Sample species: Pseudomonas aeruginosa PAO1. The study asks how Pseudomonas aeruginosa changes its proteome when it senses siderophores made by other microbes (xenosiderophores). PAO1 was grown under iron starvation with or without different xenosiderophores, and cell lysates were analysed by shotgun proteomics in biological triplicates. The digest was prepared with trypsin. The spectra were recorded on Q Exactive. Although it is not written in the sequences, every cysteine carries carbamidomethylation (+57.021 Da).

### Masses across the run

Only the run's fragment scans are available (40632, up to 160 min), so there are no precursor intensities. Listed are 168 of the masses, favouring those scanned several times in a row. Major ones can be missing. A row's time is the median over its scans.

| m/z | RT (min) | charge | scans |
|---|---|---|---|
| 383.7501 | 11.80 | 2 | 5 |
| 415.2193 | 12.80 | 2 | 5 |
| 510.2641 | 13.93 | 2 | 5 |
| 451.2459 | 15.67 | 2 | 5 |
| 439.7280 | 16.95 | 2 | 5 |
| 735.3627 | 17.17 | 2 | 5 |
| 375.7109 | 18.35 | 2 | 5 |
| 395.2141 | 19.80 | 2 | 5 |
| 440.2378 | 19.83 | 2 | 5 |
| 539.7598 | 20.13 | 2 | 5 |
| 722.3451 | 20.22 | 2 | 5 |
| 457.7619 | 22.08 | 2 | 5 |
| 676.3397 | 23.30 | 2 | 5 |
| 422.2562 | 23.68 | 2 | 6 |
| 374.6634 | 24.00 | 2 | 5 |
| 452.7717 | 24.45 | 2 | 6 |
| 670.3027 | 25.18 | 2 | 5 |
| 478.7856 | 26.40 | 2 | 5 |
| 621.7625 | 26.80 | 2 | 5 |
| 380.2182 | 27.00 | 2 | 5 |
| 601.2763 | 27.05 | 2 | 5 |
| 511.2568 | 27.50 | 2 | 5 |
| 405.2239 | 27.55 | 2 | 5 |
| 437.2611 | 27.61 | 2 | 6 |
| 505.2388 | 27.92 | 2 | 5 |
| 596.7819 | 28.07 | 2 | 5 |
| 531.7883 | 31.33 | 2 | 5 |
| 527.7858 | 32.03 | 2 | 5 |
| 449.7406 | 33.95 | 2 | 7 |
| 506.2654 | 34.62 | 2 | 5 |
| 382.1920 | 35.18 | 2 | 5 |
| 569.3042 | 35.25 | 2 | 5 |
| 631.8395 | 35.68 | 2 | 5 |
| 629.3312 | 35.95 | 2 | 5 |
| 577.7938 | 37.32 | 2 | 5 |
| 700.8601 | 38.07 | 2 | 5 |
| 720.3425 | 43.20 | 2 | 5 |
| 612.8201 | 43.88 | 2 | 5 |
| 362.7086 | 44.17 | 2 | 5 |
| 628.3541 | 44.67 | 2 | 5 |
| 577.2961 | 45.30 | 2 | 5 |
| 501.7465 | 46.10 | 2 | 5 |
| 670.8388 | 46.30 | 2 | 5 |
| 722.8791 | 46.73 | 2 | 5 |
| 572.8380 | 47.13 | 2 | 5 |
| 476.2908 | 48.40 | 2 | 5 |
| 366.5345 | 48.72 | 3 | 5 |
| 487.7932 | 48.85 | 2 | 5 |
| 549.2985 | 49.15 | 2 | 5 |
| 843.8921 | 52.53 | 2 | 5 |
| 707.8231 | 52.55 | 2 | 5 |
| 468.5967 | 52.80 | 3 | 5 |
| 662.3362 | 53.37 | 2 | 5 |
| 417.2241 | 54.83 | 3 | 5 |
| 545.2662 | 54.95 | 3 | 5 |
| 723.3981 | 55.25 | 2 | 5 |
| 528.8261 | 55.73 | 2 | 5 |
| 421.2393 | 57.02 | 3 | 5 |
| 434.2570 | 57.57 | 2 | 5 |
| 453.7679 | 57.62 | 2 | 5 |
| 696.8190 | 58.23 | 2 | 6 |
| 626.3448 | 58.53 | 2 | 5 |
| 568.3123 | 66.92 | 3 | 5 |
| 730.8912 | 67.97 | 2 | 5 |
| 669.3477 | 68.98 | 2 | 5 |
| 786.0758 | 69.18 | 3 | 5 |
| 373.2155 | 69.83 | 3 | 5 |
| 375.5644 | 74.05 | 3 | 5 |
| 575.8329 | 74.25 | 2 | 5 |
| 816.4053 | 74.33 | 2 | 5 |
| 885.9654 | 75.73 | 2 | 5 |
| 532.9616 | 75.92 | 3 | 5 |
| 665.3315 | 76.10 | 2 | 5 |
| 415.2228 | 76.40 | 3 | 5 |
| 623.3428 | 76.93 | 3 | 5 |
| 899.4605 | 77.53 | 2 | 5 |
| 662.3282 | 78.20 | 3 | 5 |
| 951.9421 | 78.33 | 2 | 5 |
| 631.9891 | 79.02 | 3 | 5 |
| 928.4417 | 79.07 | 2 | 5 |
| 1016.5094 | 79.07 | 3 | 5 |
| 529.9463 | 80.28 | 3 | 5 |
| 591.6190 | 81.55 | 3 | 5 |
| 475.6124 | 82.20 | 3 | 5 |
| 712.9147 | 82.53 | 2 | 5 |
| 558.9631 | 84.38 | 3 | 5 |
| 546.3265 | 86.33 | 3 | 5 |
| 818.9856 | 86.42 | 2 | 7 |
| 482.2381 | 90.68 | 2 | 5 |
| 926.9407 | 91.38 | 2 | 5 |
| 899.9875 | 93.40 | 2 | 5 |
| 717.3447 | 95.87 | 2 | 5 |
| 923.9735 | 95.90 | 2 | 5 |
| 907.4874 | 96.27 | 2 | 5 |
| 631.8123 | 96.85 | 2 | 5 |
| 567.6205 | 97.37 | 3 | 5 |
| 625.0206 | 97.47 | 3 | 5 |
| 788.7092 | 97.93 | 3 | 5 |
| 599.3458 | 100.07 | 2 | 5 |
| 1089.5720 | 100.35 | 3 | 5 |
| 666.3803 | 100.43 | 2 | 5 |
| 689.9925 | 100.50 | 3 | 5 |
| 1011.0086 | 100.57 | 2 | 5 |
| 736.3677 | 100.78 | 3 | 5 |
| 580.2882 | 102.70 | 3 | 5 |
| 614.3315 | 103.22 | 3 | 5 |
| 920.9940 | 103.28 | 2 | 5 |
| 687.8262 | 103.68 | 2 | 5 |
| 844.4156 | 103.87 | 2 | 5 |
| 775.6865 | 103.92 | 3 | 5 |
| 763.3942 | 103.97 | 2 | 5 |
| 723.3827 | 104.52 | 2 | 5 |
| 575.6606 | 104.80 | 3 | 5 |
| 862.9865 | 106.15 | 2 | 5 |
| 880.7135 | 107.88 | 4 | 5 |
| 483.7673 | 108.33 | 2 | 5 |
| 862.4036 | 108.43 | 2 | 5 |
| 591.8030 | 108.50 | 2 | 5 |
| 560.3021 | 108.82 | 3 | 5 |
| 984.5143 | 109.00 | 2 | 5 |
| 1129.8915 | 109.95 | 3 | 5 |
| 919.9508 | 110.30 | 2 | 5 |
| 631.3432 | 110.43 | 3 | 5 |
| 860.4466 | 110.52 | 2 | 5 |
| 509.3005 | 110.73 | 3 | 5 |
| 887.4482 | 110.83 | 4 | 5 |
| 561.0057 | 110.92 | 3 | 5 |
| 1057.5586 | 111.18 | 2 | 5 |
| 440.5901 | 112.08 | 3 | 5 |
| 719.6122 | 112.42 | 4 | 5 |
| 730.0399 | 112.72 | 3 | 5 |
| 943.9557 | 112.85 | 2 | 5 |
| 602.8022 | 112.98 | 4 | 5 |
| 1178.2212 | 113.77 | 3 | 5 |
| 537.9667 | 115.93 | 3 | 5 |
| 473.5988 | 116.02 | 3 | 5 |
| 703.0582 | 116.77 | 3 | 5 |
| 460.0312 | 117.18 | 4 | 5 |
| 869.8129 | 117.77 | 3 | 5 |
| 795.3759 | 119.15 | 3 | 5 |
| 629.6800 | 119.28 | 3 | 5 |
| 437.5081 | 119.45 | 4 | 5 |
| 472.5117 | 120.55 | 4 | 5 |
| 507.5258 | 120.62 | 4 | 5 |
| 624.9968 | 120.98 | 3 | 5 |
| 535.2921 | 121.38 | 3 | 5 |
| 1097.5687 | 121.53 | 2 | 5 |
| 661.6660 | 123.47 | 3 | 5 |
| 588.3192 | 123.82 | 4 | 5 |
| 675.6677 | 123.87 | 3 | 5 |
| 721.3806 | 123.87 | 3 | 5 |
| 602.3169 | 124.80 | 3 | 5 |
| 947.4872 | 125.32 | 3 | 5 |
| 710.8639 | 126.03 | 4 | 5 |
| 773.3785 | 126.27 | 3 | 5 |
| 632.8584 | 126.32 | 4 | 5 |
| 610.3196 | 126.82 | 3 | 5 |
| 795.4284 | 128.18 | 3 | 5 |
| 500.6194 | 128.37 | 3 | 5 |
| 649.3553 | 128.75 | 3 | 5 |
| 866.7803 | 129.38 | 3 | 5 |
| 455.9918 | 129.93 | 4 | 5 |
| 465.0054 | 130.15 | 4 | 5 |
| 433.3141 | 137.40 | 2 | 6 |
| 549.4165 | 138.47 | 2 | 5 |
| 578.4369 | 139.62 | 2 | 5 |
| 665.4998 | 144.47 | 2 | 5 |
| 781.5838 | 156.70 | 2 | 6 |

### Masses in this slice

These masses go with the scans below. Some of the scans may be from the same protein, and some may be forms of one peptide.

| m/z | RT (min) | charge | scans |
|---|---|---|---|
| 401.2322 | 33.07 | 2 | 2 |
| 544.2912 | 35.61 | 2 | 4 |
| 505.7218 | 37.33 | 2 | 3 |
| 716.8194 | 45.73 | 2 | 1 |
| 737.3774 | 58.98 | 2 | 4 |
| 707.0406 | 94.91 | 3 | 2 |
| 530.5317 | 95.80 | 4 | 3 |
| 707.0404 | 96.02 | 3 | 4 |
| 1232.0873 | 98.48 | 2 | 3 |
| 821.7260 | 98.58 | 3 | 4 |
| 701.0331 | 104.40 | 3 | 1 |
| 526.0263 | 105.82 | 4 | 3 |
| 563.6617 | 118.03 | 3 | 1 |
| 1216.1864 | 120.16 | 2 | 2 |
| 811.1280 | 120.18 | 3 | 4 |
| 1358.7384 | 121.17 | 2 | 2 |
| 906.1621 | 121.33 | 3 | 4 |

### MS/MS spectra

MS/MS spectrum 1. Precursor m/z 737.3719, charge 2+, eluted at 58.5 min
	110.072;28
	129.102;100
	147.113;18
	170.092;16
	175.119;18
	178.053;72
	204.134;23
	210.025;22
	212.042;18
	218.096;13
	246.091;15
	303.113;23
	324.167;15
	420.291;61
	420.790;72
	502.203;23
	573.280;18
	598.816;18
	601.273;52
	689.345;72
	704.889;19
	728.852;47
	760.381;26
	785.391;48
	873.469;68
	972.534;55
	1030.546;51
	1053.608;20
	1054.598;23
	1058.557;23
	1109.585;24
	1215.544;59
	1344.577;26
Marked peaks: y1 +K at 147.11, y2 +G at 204.13, y7 at 689.35, y8 +A at 760.38, y9 +L at 873.47, y10 +V at 972.53, y11 +H at 1109.59, y12^2+ +S at 598.82, b4 at 502.20, b5 +V at 601.27, b7 +LA at 785.39, y1-H2O at 129.10, a5 at 573.28, precursor-NH3^2+ at 728.85, internal-SHV at 324.17, Imm-H at 110.07
Best match: NYSHVLAPATTN(+0.98)GK (0.80)

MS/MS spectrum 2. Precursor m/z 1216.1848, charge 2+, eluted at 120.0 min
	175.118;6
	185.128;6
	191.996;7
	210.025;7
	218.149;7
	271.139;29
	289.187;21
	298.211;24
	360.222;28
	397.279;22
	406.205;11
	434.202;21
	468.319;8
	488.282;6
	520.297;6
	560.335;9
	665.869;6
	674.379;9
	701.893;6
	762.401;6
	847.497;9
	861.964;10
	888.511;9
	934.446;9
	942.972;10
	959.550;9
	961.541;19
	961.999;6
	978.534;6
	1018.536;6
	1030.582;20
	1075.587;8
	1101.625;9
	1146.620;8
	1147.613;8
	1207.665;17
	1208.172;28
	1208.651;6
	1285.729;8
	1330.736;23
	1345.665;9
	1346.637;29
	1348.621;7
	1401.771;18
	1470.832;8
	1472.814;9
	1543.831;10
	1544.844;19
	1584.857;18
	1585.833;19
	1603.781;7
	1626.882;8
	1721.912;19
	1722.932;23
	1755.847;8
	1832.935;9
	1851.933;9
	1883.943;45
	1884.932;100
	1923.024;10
Marked peaks: y2 +AK at 218.15, y3 +A at 289.19, y4 +A at 360.22, y6 +TV at 560.34, y7 +N at 674.38, y9 +TL at 888.51, y10 +A at 959.55, y11 +A at 1030.58, y12 +A at 1101.63, y14 +AL at 1285.73, y16 +NA at 1470.83, y17 +N at 1584.86, y18 +H at 1721.91, b2 +AI at 185.13, b3 +L at 298.21, b4 +V at 397.28, b8 at 847.50, b9 +N at 961.54, b10 +N at 1075.59, b11 +A at 1146.62, b13 +AL at 1330.74, b13^2+ at 665.87, b14 +A at 1401.77, b15 +A at 1472.81, b16 +A at 1543.83, y19-H2O at 1832.94, b17-H2O at 1626.88, b20-NH3^2+ at 978.53, precursor-NH3^2+ at 1207.67, precursor-NH3^2+ M+1 at 1208.17
Best match: AILVIAEHNNAALAAATLNTVAAAK (0.99)

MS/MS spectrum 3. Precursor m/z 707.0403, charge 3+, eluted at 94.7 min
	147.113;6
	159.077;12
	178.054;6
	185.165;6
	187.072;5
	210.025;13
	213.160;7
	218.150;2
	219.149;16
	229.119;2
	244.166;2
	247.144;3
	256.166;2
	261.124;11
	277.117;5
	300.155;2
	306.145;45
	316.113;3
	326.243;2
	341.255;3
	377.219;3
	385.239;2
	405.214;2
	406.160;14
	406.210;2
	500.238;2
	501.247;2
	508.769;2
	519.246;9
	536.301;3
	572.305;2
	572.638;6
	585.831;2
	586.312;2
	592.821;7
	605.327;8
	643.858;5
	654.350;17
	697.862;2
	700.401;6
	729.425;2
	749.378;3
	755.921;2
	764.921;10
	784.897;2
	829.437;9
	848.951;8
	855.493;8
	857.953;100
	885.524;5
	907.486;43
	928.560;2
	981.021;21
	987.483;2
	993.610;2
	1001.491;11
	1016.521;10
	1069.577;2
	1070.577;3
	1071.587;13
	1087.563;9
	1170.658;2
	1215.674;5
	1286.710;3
Marked peaks: y1 +K at 147.11, y2 +A at 218.15, y8 at 885.52, y11 +KSD at 1215.67, y12 +A at 1286.71, y12^2+ at 643.86, y13^2+ +L at 700.40, y14^2+ +E at 764.92, y15^2+ +E at 829.44, y16^2+ +G at 857.95, y17^2+ +V at 907.49, y17^3+ at 605.33, y18^2+ +F at 981.02, y18^3+ at 654.35, b2 +SA at 159.08, b3 +F at 306.15, b4 +V at 405.21, y14-H2O^2+ at 755.92, y16-H2O^2+ at 848.95, a4 at 377.22, internal-GE at 187.07, internal-FV-CO at 219.15, internal-FV at 247.14, internal-GEE at 316.11
Best match: SAFVGEELAKSDRPELTAAK (0.99)

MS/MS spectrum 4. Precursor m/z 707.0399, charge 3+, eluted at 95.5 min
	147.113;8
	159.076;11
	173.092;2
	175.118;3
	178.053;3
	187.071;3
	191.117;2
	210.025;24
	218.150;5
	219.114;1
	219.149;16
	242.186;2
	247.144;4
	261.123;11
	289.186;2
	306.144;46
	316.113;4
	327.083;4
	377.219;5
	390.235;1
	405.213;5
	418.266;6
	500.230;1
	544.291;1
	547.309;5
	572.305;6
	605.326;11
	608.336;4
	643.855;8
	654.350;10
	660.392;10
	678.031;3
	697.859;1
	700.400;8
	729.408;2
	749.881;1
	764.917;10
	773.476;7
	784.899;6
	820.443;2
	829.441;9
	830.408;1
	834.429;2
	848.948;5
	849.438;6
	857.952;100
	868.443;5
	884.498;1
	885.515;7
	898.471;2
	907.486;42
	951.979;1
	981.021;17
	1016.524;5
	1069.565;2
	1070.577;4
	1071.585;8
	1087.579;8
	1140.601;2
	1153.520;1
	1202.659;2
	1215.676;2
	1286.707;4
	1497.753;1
Same precursor as scan 3. The peaks in common include scan 3's y13^2+, y14^2+, y15^2+, y16^2+, y17^2+, y17^3+, y18^2+ and y18^3+.
Marked peaks: y1 +K at 147.11, y2 +A at 218.15, y3 +A at 289.19, y4 +T at 390.24, y7 +PEL at 729.41, y8 +R at 885.52, y10 +SD at 1087.58, y10^2+ at 544.29, y11 +K at 1215.68, y11^2+ at 608.34, y12 +A at 1286.71, y12^2+ at 643.86, y13^2+ +L at 700.40, y14^2+ +E at 764.92, y15^2+ +E at 829.44, y16^2+ +G at 857.95, y17^2+ +V at 907.49, y17^3+ at 605.33, y18^2+ +F at 981.02, y18^3+ at 654.35, y19^3+ +A at 678.03, b2 +SA at 159.08, b3 +F at 306.14, b4 +V at 405.21, y10-H2O at 1069.57, y15-H2O^2+ at 820.44, y16-H2O^2+ at 848.95, y16-NH3^2+ at 849.44, a4 at 377.22, internal-TA at 173.09, internal-GE at 187.07, internal-AF-CO at 191.12, internal-AF at 219.11, internal-FV-CO at 219.15, internal-FV at 247.14, internal-GEE at 316.11
Best match: SAFVGEELAKSDRPELTAAK (0.99)

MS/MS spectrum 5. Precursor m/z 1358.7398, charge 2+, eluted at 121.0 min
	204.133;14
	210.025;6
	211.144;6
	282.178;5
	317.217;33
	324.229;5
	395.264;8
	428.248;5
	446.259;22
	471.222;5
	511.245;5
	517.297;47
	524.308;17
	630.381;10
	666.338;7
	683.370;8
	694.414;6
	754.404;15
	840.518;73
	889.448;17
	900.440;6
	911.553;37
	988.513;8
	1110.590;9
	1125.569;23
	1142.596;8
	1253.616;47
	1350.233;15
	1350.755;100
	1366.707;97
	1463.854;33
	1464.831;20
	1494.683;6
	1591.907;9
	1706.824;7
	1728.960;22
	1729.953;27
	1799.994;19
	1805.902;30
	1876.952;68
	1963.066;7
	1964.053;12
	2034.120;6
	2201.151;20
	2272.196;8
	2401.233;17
Marked peaks: y2 +GK at 204.13, y3 +L at 317.22, y4 +E at 446.26, y5 +A at 517.30, y6 +I at 630.38, y8 +PL at 840.52, y9 +A at 911.55, y13 at 1350.76, y14 +L at 1463.85, y15 +Q at 1591.91, y16 +H at 1728.96, y17 +A at 1799.99, y18 +Y at 1963.07, y19 +A at 2034.12, b7 at 683.37, b8 +A at 754.40, b10 +YA at 988.51, b11 +H at 1125.57, b12 +Q at 1253.62, b13 +L at 1366.71, b16 +PEN at 1706.82, b17 +V at 1805.90, b18 +A at 1876.95, y4-H2O at 428.25, y21-H2O at 2201.15, b7-NH3 at 666.34, b9-NH3 at 900.44, precursor-NH3^2+ at 1350.23, internal-LP at 211.14, internal-APL at 282.18, internal-PLI at 324.23, internal-APLI at 395.26, internal-PLIAE at 524.31, y16 M+1 at 1729.95, y18 M+1 at 1964.05
Best match: VLVADNAAYAHQLPENVAPLIAELGK (0.99)

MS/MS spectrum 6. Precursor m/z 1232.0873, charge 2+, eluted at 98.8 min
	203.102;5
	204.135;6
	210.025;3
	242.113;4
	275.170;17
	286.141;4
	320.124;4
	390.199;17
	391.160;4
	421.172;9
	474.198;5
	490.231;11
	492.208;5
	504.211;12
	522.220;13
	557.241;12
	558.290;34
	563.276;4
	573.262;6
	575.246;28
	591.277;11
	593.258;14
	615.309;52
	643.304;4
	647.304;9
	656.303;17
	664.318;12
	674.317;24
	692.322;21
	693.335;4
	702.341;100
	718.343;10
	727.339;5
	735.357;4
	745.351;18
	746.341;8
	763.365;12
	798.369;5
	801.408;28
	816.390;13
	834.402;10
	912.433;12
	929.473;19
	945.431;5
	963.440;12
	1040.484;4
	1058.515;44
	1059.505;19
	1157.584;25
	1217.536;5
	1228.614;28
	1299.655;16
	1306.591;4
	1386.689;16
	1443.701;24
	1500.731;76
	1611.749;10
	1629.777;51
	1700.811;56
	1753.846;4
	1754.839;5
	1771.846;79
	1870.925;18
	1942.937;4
Marked peaks: y2 +GK at 204.14, y3 +A at 275.17, y4 +D at 390.20, y6 +PA at 558.29, y7 +G at 615.31, y8 +S at 702.34, y9 +V at 801.41, y10 +Q at 929.47, y11 +E at 1058.52, y12 +V at 1157.58, y13 +A at 1228.61, y14 +A at 1299.66, y15 +S at 1386.69, y16 +G at 1443.70, y17 +G at 1500.73, y18 +E at 1629.78, y19 +A at 1700.81, y20 +A at 1771.85, y21 +V at 1870.93, b2 +TT at 203.10, b5 +GFD at 522.22, b6 +A at 593.26, b7 +V at 692.32, b8 +A at 763.37, b9 +A at 834.40, b10 +E at 963.44, b15 at 1306.59, y10-NH3 at 912.43, y18-H2O at 1611.75, y20-H2O at 1753.85, y20-NH3 at 1754.84, b3-H2O at 242.11, b5-H2O at 504.21, b6-H2O at 575.25, b7-H2O at 674.32, b8-H2O at 745.35, b9-H2O at 816.39, b10-H2O at 945.43, b14-H2O at 1217.54, internal-DAV at 286.14, internal-GFD at 320.12, internal-GFDA at 391.16, internal-TGFD at 421.17
Best match: TTGFDAVAAEGGSAAVEQVSGPADAGK (0.99)

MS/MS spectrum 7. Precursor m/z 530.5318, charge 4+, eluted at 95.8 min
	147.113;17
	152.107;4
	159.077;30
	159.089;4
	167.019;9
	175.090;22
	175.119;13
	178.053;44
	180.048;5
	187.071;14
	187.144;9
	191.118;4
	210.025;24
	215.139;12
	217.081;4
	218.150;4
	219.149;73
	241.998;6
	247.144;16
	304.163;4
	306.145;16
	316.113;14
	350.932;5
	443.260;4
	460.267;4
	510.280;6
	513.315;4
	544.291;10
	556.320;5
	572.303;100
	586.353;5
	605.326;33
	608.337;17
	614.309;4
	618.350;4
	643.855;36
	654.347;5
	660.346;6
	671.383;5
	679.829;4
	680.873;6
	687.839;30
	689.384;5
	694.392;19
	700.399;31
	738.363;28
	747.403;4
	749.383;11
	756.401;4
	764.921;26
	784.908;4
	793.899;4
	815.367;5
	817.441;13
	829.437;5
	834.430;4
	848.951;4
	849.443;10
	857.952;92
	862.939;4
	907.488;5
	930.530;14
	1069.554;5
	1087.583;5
Same neutral mass as scan 4, at another charge and at about the same time. Shared peaks include scan 4's y12^2+, y13^2+, y14^2+, y15^2+, y16^2+, y17^2+, y17^3+ and y18^3+.
Marked peaks: y1 +K at 147.11, y2 +A at 218.15, y8^2+ at 443.26, y10 +SD at 1087.58, y10^2+ at 544.29, y11^2+ +K at 608.34, y12^2+ +A at 643.86, y13^2+ +L at 700.40, y14^2+ +E at 764.92, y14^3+ at 510.28, y15^2+ +E at 829.44, y16^2+ +G at 857.95, y16^3+ at 572.30, y17^2+ +V at 907.49, y17^3+ at 605.33, y18^3+ +F at 654.35, b2 +SA at 159.08, b3 +F at 306.15, y10-H2O at 1069.55, y14-NH3^2+ at 756.40, y16-H2O^2+ at 848.95, y16-NH3^2+ at 849.44, internal-GE at 187.07, internal-LT-CO at 187.14, internal-LT at 215.14, internal-FV-CO at 219.15, internal-FV at 247.14, internal-FVG at 304.16, internal-GEE at 316.11
Best match: SAFVGEELAKSDRPELTAAK (0.99)

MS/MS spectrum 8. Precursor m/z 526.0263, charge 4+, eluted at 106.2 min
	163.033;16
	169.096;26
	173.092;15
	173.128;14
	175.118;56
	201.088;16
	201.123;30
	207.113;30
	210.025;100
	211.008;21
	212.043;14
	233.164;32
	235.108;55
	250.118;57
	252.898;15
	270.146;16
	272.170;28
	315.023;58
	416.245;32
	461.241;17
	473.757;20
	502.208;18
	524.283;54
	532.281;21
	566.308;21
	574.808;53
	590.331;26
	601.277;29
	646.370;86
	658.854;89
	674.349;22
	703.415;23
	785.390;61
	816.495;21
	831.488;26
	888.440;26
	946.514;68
Marked peaks: y1 +R at 175.12, y2 +P at 272.17, y5 +NFL at 646.37, y7 +GK at 831.49, y7^2+ at 416.25, y8 +N(+0.98) at 946.51, y8^2+ at 473.76, y9^2+ +T at 524.28, y10^2+ +T at 574.81, y12^2+ +PA at 658.85, b4 at 502.21, b5 +V at 601.28, b7 +LA at 785.39, a2 at 250.12, internal-AP at 169.10, internal-AT at 173.09, internal-PAT at 270.15
Best match: NYSHVLAPATTN(+0.98)GKNFLPR (0.99)

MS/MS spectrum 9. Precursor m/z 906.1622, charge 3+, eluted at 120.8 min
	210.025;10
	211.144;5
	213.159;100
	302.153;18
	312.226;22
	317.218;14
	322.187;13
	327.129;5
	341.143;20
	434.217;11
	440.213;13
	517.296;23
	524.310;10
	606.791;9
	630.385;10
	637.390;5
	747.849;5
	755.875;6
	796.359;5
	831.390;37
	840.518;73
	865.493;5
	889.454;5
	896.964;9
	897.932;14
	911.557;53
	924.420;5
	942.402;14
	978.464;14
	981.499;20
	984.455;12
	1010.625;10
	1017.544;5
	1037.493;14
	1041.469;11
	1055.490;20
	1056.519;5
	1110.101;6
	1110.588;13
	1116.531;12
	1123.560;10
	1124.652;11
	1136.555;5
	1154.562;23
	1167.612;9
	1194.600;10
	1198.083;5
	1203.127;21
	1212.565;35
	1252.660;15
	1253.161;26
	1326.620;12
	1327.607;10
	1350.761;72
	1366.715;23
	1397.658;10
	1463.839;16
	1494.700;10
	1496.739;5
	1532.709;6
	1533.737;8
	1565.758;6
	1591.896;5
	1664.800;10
Same neutral mass as scan 5, at another charge and at about the same time. The peaks in common include that scan's y3, y5, y6, y8, y9, y13, y14 and y15.
Marked peaks: y3 +LGK at 317.22, y5 +AE at 517.30, y6 +I at 630.39, y8 +PL at 840.52, y9 +A at 911.56, y10 +V at 1010.63, y11 +N at 1124.65, y13 +PE at 1350.76, y14 +L at 1463.84, y15 +Q at 1591.90, y19^2+ at 1017.54, y21^2+ +NA at 1110.10, y22^2+ +D at 1167.61, y23^2+ +A at 1203.13, y24^2+ +V at 1252.66, b2 +VL at 213.16, b3 +V at 312.23, b13 at 1366.72, y23-NH3^2+ at 1194.60, internal-LP at 211.14, internal-PEN at 341.14, internal-PENV at 440.21, internal-PLIAE at 524.31, internal-PLIAEL at 637.39, y24^2+ M+1 at 1253.16
Best match: VLVADNAAYAHQLPENVAPLIAELGK (0.99)

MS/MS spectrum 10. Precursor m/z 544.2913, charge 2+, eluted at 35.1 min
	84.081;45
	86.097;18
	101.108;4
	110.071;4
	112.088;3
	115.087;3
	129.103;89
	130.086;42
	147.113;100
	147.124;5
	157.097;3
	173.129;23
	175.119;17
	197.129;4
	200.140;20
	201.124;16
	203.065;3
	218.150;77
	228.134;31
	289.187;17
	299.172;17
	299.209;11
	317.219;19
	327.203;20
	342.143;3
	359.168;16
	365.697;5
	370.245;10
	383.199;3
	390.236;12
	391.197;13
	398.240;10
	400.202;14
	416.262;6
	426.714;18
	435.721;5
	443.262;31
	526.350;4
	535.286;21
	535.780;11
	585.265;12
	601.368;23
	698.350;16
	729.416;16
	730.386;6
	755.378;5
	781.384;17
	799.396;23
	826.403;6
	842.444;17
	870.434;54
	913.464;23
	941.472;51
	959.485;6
Relative to scan 4, the neutral mass is about 1031.53 Da lighter. The peaks in common include that scan's y1, y2, y3, y4 and y7.
Marked peaks: y1 +K at 147.11, y2 +A at 218.15, y3 +A at 289.19, y4 +T at 390.24, y7 +PEL at 729.42, y8^2+ +R at 443.26, b2 +SD at 203.07, b3 +R at 359.17, b5 +PE at 585.27, b6 +L at 698.35, b7 +T at 799.40, b7^2+ at 400.20, b8 +A at 870.43, b8^2+ at 435.72, b9 +A at 941.47, y1-H2O at 129.10, y1-NH3 at 130.09, y2-H2O at 200.14, y2-NH3 at 201.12, b3-NH3 at 342.14, b7-H2O at 781.38, b7-H2O^2+ at 391.20, b8-H2O^2+ at 426.71, a8 at 842.44, precursor-H2O^2+ at 535.29, precursor-NH3^2+ at 535.78, Imm-K-NH3 at 84.08, Imm-L/I at 86.10, Imm-K at 101.11, Imm-R-NH3 at 112.09
Best match: SDRPELTAAK (0.99)

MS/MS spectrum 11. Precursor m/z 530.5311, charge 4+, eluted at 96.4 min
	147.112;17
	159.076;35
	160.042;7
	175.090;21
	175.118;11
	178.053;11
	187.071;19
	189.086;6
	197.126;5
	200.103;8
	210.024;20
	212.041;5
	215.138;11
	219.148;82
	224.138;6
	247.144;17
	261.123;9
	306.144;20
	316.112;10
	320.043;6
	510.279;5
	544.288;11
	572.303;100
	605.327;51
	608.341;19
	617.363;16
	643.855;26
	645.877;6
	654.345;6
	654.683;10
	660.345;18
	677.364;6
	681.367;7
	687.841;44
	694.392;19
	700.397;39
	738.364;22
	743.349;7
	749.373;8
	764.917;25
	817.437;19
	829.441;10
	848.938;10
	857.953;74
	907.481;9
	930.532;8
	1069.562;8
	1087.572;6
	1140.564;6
Same neutral mass as scan 4, at another charge. The peaks in common include that scan's y12^2+, y13^2+, y14^2+, y15^2+, y16^2+, y17^2+, y17^3+ and y18^3+.
Marked peaks: y1 +K at 147.11, y10 at 1087.57, y10^2+ at 544.29, y11^2+ +K at 608.34, y12^2+ +A at 643.86, y13^2+ +L at 700.40, y14^2+ +E at 764.92, y14^3+ at 510.28, y15^2+ +E at 829.44, y16^2+ +G at 857.95, y16^3+ at 572.30, y17^2+ +V at 907.48, y17^3+ at 605.33, y18^3+ +F at 654.35, b2 +SA at 159.08, b3 +F at 306.14, y10-H2O at 1069.56, y16-H2O^2+ at 848.94, internal-GE at 187.07, internal-LT-H2O at 197.13, internal-LT at 215.14, internal-FV-CO at 219.15, internal-FV at 247.14, internal-GEE at 316.11, y18^3+ M+1 at 654.68
Best match: SAFVGEELAKSDRPELTAAK (0.99)

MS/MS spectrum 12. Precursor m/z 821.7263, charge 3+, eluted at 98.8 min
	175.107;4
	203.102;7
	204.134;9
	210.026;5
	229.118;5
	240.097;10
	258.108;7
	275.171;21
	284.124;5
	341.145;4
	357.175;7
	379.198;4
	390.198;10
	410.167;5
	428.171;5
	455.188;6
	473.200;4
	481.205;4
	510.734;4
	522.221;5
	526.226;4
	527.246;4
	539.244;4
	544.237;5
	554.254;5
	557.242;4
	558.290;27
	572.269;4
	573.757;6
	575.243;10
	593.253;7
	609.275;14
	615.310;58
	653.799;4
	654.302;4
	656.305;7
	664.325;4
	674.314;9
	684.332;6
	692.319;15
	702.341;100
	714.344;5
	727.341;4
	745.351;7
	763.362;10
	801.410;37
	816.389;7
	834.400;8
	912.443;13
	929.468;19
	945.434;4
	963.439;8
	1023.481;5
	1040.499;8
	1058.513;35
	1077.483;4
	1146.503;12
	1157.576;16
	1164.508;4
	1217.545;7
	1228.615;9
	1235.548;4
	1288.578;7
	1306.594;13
The same neutral mass as scan 6, in a different charge state and at about the same time. The peaks in common include scan 6's y6, y7, y8, y9, y10, y11, y12 and y13.
Marked peaks: y2 +GK at 204.13, y3 +A at 275.17, y4 +D at 390.20, y6 +PA at 558.29, y7 +G at 615.31, y8 +S at 702.34, y9 +V at 801.41, y10 +Q at 929.47, y11 +E at 1058.51, y12 +V at 1157.58, y13 +A at 1228.62, b2 +TT at 203.10, b5 +GFD at 522.22, b6 +A at 593.25, b7 +V at 692.32, b8 +A at 763.36, b9 +A at 834.40, b10 +E at 963.44, b12 +GG at 1077.48, b13 +S at 1164.51, b14 +A at 1235.55, b15 +A at 1306.59, y8-H2O at 684.33, y10-NH3 at 912.44, y11-H2O at 1040.50, b6-H2O at 575.24, b7-H2O at 674.31, b8-H2O at 745.35, b9-H2O at 816.39, b10-H2O at 945.43, b13-H2O at 1146.50, b14-H2O at 1217.55, b15-H2O at 1288.58, a2 at 175.11, a7 at 664.33, internal-VE at 229.12, internal-EQ-H2O at 240.10, internal-EQ at 258.11, internal-PAD at 284.12, internal-GPAD at 341.15, internal-VEQ at 357.18
Best match: TTGFDAVAAEGGSAAVEQVSGPADAGK (0.99)

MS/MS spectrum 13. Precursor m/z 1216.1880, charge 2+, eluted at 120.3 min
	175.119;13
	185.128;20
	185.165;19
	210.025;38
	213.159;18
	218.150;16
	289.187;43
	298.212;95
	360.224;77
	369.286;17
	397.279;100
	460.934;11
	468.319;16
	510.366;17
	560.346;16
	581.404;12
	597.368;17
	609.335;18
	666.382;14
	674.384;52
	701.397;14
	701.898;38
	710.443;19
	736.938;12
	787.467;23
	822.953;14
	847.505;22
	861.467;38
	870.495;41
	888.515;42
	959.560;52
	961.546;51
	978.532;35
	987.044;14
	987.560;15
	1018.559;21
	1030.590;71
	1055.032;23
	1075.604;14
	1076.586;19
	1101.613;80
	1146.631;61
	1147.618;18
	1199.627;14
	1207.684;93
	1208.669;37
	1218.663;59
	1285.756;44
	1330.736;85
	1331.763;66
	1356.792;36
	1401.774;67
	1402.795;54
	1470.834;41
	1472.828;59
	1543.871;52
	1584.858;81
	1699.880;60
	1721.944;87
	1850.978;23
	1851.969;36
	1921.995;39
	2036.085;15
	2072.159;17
The same precursor as scan 2 and at about the same time. The peaks in common include that scan's y9, y10, y11, y12, y14, y16, y17 and y18.
Marked peaks: y2 +AK at 218.15, y3 +A at 289.19, y4 +A at 360.22, y6 +TV at 560.35, y7 +N at 674.38, y8 +L at 787.47, y9 +T at 888.52, y10 +A at 959.56, y11 +A at 1030.59, y12 +A at 1101.61, y14 +AL at 1285.76, y15 +A at 1356.79, y16 +N at 1470.83, y17 +N at 1584.86, y18 +H at 1721.94, y18^2+ at 861.47, y19 +E at 1850.98, y20 +A at 1922.00, b2 +AI at 185.13, b3 +L at 298.21, b4 +V at 397.28, b5 +I at 510.37, b6 +A at 581.40, b7 +E at 710.44, b8 +H at 847.51, b9 +N at 961.55, b10 +N at 1075.60, b11 +A at 1146.63, b12^2+ +A at 609.34, b13 +L at 1330.74, b14 +A at 1401.77, b14^2+ at 701.40, b15 +A at 1472.83, b16 +A at 1543.87, b17^2+ +T at 822.95, b20^2+ +LNT at 987.04, b21 +V at 2072.16, y9-H2O at 870.50, b20-NH3^2+ at 978.53, a4 at 369.29, precursor-NH3^2+ at 1207.68, internal-LV-CO at 185.17, internal-LV at 213.16, y19 M+1 at 1851.97
Best match: AILVIAEHNNAALAAATLNTVAAAK (0.99)

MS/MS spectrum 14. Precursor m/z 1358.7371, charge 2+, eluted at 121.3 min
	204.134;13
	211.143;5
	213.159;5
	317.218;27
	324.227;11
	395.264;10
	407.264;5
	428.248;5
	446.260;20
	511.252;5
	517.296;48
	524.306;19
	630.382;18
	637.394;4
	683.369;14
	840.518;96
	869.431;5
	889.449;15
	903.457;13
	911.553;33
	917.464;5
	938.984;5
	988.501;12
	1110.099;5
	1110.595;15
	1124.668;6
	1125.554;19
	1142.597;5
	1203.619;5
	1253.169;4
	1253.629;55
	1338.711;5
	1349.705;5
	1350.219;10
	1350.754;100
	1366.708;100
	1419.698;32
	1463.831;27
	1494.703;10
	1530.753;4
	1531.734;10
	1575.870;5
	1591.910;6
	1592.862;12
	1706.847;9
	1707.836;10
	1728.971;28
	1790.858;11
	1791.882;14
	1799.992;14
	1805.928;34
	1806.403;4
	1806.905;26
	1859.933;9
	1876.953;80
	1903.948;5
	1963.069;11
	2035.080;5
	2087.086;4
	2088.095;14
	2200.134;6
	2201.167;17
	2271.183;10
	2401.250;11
Same neutral mass as scan 9, in a different charge state. Shared peaks include that scan's y6, y8, y9, y11, y13, y14, y15 and y21^2+.
Marked peaks: y2 +GK at 204.13, y3 +L at 317.22, y4 +E at 446.26, y5 +A at 517.30, y6 +I at 630.38, y8 +PL at 840.52, y9 +A at 911.55, y11 +NV at 1124.67, y13 +PE at 1350.75, y14 +L at 1463.83, y15 +Q at 1591.91, y16 +H at 1728.97, y17 +A at 1799.99, y18 +Y at 1963.07, y21^2+ +NAA at 1110.10, b2 +VL at 213.16, b7 at 683.37, b9 +AY at 917.46, b10 +A at 988.50, b11 +H at 1125.55, b12 +Q at 1253.63, b13 +L at 1366.71, b16 +PEN at 1706.85, b17 +V at 1805.93, b17^2+ at 903.46, b18 +A at 1876.95, b18^2+ at 938.98, b20 +PL at 2087.09, b21 +I at 2200.13, b22 +A at 2271.18, y4-H2O at 428.25, y20-NH3 at 2088.10, y21-H2O at 2201.17, b13-NH3 at 1349.71, b18-NH3 at 1859.93, a13 at 1338.71, precursor-NH3^2+ at 1350.22, internal-LP at 211.14, internal-PLI at 324.23, internal-APLI at 395.26, internal-PENVA at 511.25, internal-PLIAE at 524.31, internal-PLIAEL at 637.39, b16 M+1 at 1707.84
Best match: VLVADNAAYAHQLPENVAPLIAELGK (0.99)

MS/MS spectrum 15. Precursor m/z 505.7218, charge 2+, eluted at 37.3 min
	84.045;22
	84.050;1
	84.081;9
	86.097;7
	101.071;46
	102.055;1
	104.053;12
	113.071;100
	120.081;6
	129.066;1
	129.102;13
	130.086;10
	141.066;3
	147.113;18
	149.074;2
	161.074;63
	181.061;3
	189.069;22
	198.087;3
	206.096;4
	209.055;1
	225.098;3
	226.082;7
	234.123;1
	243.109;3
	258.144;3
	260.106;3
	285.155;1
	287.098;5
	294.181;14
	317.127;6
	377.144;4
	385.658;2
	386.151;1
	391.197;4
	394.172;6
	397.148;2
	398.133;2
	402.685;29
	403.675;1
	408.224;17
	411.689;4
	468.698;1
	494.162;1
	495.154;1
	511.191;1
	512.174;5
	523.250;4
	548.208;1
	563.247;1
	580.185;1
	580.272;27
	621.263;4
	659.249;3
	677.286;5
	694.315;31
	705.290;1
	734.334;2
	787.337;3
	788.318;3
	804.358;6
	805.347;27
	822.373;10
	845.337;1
Marked peaks: y1 +K at 147.11, y2 +F at 294.18, y3 +N at 408.22, y4 +D at 523.25, y5 +G at 580.27, y6 +N at 694.32, y7 +Q at 822.37, y7^2+ at 411.69, b2 +GM at 189.07, b3 +Q at 317.13, y1-H2O at 129.10, y1-NH3 at 130.09, y3-NH3 at 391.20, y5-NH3 at 563.25, y6-NH3 at 677.29, y7-H2O at 804.36, y7-NH3 at 805.35, y7-H2O^2+ at 402.69, y8-NH3^2+ at 468.70, a2 at 161.07, internal-QN at 243.11, internal-MQ at 260.11, internal-NGD at 287.10, internal-DNF at 377.14, Imm-Q-NH3 at 84.05, Imm-K-NH3 at 84.08, Imm-Q at 101.07, Imm-M at 104.05, Imm-F at 120.08
Best match: GMQNGDNFK (0.99)

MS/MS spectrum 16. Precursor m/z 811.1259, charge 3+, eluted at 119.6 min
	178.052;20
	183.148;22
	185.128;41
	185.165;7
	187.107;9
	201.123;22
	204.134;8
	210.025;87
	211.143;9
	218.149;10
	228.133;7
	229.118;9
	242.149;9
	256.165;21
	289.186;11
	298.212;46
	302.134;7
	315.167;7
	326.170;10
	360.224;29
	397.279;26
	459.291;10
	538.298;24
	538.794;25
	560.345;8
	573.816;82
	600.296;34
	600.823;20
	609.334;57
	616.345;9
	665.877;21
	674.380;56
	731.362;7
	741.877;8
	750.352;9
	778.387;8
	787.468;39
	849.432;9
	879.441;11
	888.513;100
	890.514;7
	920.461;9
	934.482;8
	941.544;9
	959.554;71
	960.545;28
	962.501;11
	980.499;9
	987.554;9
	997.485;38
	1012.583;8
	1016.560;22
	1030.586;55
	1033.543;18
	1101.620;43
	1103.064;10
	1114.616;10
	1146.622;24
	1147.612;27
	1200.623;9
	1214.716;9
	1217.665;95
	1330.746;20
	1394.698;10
The same neutral mass as scan 2, in a different charge state and at about the same time. The peaks in common include scan 2's y3, y4, y6, y7, y9, y10, y11 and y12.
Marked peaks: y2 +AK at 218.15, y3 +A at 289.19, y4 +A at 360.22, y5 +V at 459.29, y6 +T at 560.35, y7 +N at 674.38, y8 +L at 787.47, y9 +T at 888.51, y10 +A at 959.55, y11 +A at 1030.59, y12 +A at 1101.62, y13 +L at 1214.72, b2 +AI at 185.13, b3 +L at 298.21, b4 +V at 397.28, b10^2+ at 538.30, b11 +A at 1146.62, b11^2+ at 573.82, b12 +A at 1217.67, b12^2+ at 609.33, b13 +L at 1330.75, b13^2+ at 665.88, y2-NH3 at 201.12, y10-H2O at 941.54, y11-H2O at 1012.58, b12-NH3 at 1200.62, b12-NH3^2+ at 600.82, internal-LN at 228.13, internal-VAA at 242.15, internal-AAL at 256.17, internal-NTV at 315.17
Best match: AILVIAEHNNAALAAATLNTVAAAK (0.99)

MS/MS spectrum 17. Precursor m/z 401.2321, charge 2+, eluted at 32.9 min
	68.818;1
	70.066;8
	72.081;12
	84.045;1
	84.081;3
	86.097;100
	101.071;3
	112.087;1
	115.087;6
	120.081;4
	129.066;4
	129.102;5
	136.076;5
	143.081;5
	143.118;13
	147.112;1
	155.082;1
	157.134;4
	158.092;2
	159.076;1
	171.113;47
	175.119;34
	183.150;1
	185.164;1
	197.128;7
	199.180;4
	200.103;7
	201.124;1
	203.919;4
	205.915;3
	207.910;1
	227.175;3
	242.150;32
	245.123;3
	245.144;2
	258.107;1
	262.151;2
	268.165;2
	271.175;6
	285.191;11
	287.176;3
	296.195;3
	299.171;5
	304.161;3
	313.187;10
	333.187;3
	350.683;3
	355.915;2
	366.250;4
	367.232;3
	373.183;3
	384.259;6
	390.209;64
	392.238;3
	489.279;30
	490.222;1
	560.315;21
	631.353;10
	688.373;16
Marked peaks: y1 +R at 175.12, y2 +S at 262.15, y3 +A at 333.19, y4 +G at 390.21, y5 +V at 489.28, y5^2+ at 245.14, y6 +A at 560.32, y7 +A at 631.35, y8 +G at 688.37, b2 +LG at 171.11, b3 +A at 242.15, b4 +A at 313.19, y1-NH3 at 158.09, y2-NH3 at 245.12, y4-NH3 at 373.18, a2 at 143.12, a4 at 285.19, internal-GA-CO at 101.07, internal-AA-CO at 115.09, internal-GA at 129.07, internal-AA at 143.08, internal-AS at 159.08, internal-GAA at 200.10, internal-GAAV at 299.17, Imm-V at 72.08, Imm-L/I at 86.10, Imm-R-NH3 at 112.09
Best match: LGAAVGASR (0.99)

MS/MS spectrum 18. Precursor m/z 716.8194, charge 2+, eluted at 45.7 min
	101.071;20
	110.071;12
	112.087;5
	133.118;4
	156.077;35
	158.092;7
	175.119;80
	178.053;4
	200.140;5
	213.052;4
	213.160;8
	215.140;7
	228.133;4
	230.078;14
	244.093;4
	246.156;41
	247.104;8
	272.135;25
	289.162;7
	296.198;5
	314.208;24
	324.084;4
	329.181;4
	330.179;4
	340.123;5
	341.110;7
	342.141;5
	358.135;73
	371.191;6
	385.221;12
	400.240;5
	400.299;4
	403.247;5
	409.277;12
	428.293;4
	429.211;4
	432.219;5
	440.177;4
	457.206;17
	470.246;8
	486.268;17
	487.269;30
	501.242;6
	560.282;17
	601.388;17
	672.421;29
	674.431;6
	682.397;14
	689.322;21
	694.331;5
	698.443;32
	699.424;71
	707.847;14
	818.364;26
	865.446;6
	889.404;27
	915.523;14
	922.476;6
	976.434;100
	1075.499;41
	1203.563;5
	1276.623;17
Marked peaks: y1 +R at 175.12, y2 +A at 246.16, y4 +AD at 432.22, y6 +GA at 560.28, y7 +E at 689.32, y8 +E at 818.36, y9 +A at 889.40, y10 +S at 976.43, y11 +V at 1075.50, y12 +Q at 1203.56, b2 +ND at 230.08, b3 +Q at 358.14, b4 +V at 457.21, y1-NH3 at 158.09, b2-NH3 at 213.05, b3-H2O at 340.12, b3-NH3 at 341.11, b4-NH3 at 440.18, a4 at 429.21, internal-QV-CO at 200.14, internal-QV at 228.13, internal-DQ at 244.09, Imm-Q at 101.07, Imm-R-NH3 at 112.09
Best match: NDQVSAEEGAADAR (0.99)
Looks chimeric with: RENTPPIGGPAGEH, charge 2, m/z 716.35; its peaks: y1 at 156.08, y3 at 342.14, b4 at 501.24, b9 at 922.48, b13 at 1276.62

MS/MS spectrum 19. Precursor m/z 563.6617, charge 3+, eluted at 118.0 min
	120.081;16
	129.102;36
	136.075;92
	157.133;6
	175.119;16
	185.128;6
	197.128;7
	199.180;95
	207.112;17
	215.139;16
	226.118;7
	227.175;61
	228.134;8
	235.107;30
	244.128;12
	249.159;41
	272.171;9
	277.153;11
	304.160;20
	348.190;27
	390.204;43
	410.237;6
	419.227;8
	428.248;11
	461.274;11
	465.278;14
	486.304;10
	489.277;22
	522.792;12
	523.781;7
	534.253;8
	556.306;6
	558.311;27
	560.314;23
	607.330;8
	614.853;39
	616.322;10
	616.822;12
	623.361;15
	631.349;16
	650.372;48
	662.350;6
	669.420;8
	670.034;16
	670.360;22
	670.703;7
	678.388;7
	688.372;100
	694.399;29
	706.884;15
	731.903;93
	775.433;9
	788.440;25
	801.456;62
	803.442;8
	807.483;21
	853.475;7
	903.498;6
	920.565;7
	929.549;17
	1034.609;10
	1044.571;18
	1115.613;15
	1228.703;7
Relative to scan 17, the neutral mass is about 887.51 Da heavier. The peaks in common include scan 17's y1, y5, y6, y7 and y8.
Marked peaks: y1 +R at 175.12, y5 at 489.28, y6 +A at 560.31, y7 +A at 631.35, y8 +G at 688.37, y9 +L at 801.46, y10 +K at 929.55, y10^2+ at 465.28, y11 +D at 1044.57, y11^2+ at 522.79, y12 +A at 1115.61, y12^2+ at 558.31, y13 +L at 1228.70, y13^2+ at 614.85, y14^2+ +A at 650.37, y15^2+ +Y at 731.90, y16^2+ +L at 788.44, b2 +IL at 227.18, b4 +YA at 461.27, y8-H2O at 670.36, a2 at 199.18, internal-AL-CO at 157.13, internal-AL at 185.13, internal-YA-CO at 207.11, internal-AVG at 228.13, internal-YA at 235.11, internal-DK at 244.13, internal-LY-CO at 249.16, internal-LY at 277.15, internal-LYA at 348.19, internal-YALA at 419.23, internal-LADK at 428.25, Imm-Y at 136.08
Best match: ILYALADKLGAAVGASR (0.99)

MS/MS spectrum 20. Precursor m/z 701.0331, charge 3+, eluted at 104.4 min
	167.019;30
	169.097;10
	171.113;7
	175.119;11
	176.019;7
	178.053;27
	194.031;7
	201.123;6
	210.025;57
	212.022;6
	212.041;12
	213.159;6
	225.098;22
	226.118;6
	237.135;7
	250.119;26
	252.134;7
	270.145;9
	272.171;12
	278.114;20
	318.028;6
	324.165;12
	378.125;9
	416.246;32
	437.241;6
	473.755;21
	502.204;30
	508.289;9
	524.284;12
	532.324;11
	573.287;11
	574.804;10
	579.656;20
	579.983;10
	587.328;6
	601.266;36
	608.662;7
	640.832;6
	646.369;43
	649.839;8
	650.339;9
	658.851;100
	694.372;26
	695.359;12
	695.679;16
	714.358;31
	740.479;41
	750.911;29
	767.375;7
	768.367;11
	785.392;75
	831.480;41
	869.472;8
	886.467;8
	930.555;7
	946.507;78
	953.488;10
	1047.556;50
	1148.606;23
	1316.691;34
The same neutral mass as scan 8, in a different charge state, but 2 min earlier. Shared peaks include that scan's y5, y7, y7^2+, y8, y8^2+, y9^2+, y10^2+ and y12^2+.
Marked peaks: y1 +R at 175.12, y2 +P at 272.17, y4 +FL at 532.32, y5 +N at 646.37, y7 +GK at 831.48, y7^2+ at 416.25, y8 +N(+0.98) at 946.51, y8^2+ at 473.76, y9 +T at 1047.56, y9^2+ at 524.28, y10 +T at 1148.61, y10^2+ at 574.80, y12 +PA at 1316.69, y12^2+ at 658.85, y13^2+ +A at 694.37, y14^2+ +L at 750.91, y16^3+ +HV at 579.66, y17^3+ +S at 608.66, b2 +NY at 278.11, b4 +SH at 502.20, b5 +V at 601.27, b6 +L at 714.36, b7 +A at 785.39, b9 +PA at 953.49, y12-H2O^2+ at 649.84, y12-NH3^2+ at 650.34, b7-H2O at 767.38, b7-NH3 at 768.37, a2 at 250.12, precursor-NH3^3+ at 695.36, internal-AP at 169.10, internal-VL at 213.16, internal-SH at 225.10, internal-HV at 237.14, internal-PAT-H2O at 252.13, internal-PAT at 270.15, internal-SHV at 324.17
Best match: NYSHVLAPATTN(+0.98)GKNFLPR (0.99)

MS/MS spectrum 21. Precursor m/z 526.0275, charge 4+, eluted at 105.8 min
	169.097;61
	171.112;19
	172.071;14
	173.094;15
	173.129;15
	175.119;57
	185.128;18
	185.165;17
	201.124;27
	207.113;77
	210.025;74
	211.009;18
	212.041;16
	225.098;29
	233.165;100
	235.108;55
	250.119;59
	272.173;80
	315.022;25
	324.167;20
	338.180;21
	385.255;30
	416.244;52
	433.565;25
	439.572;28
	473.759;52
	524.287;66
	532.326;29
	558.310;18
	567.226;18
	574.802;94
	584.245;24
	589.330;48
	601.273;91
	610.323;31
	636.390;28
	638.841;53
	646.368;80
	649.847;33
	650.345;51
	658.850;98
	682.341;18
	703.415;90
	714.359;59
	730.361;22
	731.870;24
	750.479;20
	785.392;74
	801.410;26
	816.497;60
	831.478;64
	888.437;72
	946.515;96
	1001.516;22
Same neutral mass as scan 20, at another charge. Recurring here: scan 20's y5, y7, y7^2+, y8, y8^2+, y9^2+, y10^2+ and y12^2+.
Marked peaks: y1 +R at 175.12, y2 +P at 272.17, y3 +L at 385.26, y4 +F at 532.33, y5 +N at 646.37, y7 +GK at 831.48, y7^2+ at 416.24, y8 +N(+0.98) at 946.52, y8^2+ at 473.76, y9^2+ +T at 524.29, y10^2+ +T at 574.80, y11^2+ +A at 610.32, y12^2+ +P at 658.85, y12^3+ at 439.57, b5 at 601.27, b6 +L at 714.36, b7 +A at 785.39, y12-H2O^2+ at 649.85, y12-NH3^2+ at 650.35, b5-NH3 at 584.25, a2 at 250.12, internal-AP at 169.10, internal-AT at 173.09, internal-LA at 185.13, internal-SH at 225.10, internal-SHV at 324.17
Best match: NYSHVLAPATTN(+0.98)GKNFLPR (0.99)

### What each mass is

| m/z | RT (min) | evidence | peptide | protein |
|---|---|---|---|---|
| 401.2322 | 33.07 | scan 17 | LGAAVGASR | etfA |
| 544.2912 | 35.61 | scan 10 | SDRPELTAAK | etfA |
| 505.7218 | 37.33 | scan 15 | GMQNGDNFK | etfA |
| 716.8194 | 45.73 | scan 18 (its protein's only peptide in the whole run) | NDQVSAEEGAADAR | Pyruvate dehydrogenase complex repressor (Q9HV39) (rests on one peptide) |
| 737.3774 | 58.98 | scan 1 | NYSHVLAPATTN(+0.98)GK (uncertain) | etfA, if the peptide is right |
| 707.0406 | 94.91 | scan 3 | SAFVGEELAKSDRPELTAAK | etfA |
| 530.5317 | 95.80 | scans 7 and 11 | SAFVGEELAKSDRPELTAAK | etfA |
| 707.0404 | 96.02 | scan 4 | SAFVGEELAKSDRPELTAAK | etfA |
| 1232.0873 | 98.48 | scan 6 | TTGFDAVAAEGGSAAVEQVSGPADAGK | etfA |
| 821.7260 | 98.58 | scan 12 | TTGFDAVAAEGGSAAVEQVSGPADAGK | etfA |
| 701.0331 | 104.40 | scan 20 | NYSHVLAPATTN(+0.98)GKNFLPR | etfA |
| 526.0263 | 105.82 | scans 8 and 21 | NYSHVLAPATTN(+0.98)GKNFLPR | etfA |
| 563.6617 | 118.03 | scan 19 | ILYALADKLGAAVGASR | etfA |
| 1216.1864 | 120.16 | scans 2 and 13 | AILVIAEHNNAALAAATLNTVAAAK | etfA |
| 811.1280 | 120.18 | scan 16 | AILVIAEHNNAALAAATLNTVAAAK | etfA |
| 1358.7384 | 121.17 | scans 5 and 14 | VLVADNAAYAHQLPENVAPLIAELGK | etfA |
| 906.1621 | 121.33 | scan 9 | VLVADNAAYAHQLPENVAPLIAELGK | etfA |

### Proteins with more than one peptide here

- Scans 2, 3, 4, 5, 6, 7, 8, 9, 10, 11, 12, 13, 14, 15, 16, 17, 19, 20 and 21: 9 peptides of Electron transfer flavoprotein subunit alpha (etfA, Q9HZP7). These scans cover residues 2-26, 57-101, 149-195 and 203-228 of its 309 residues. Scan 1 may belong here too.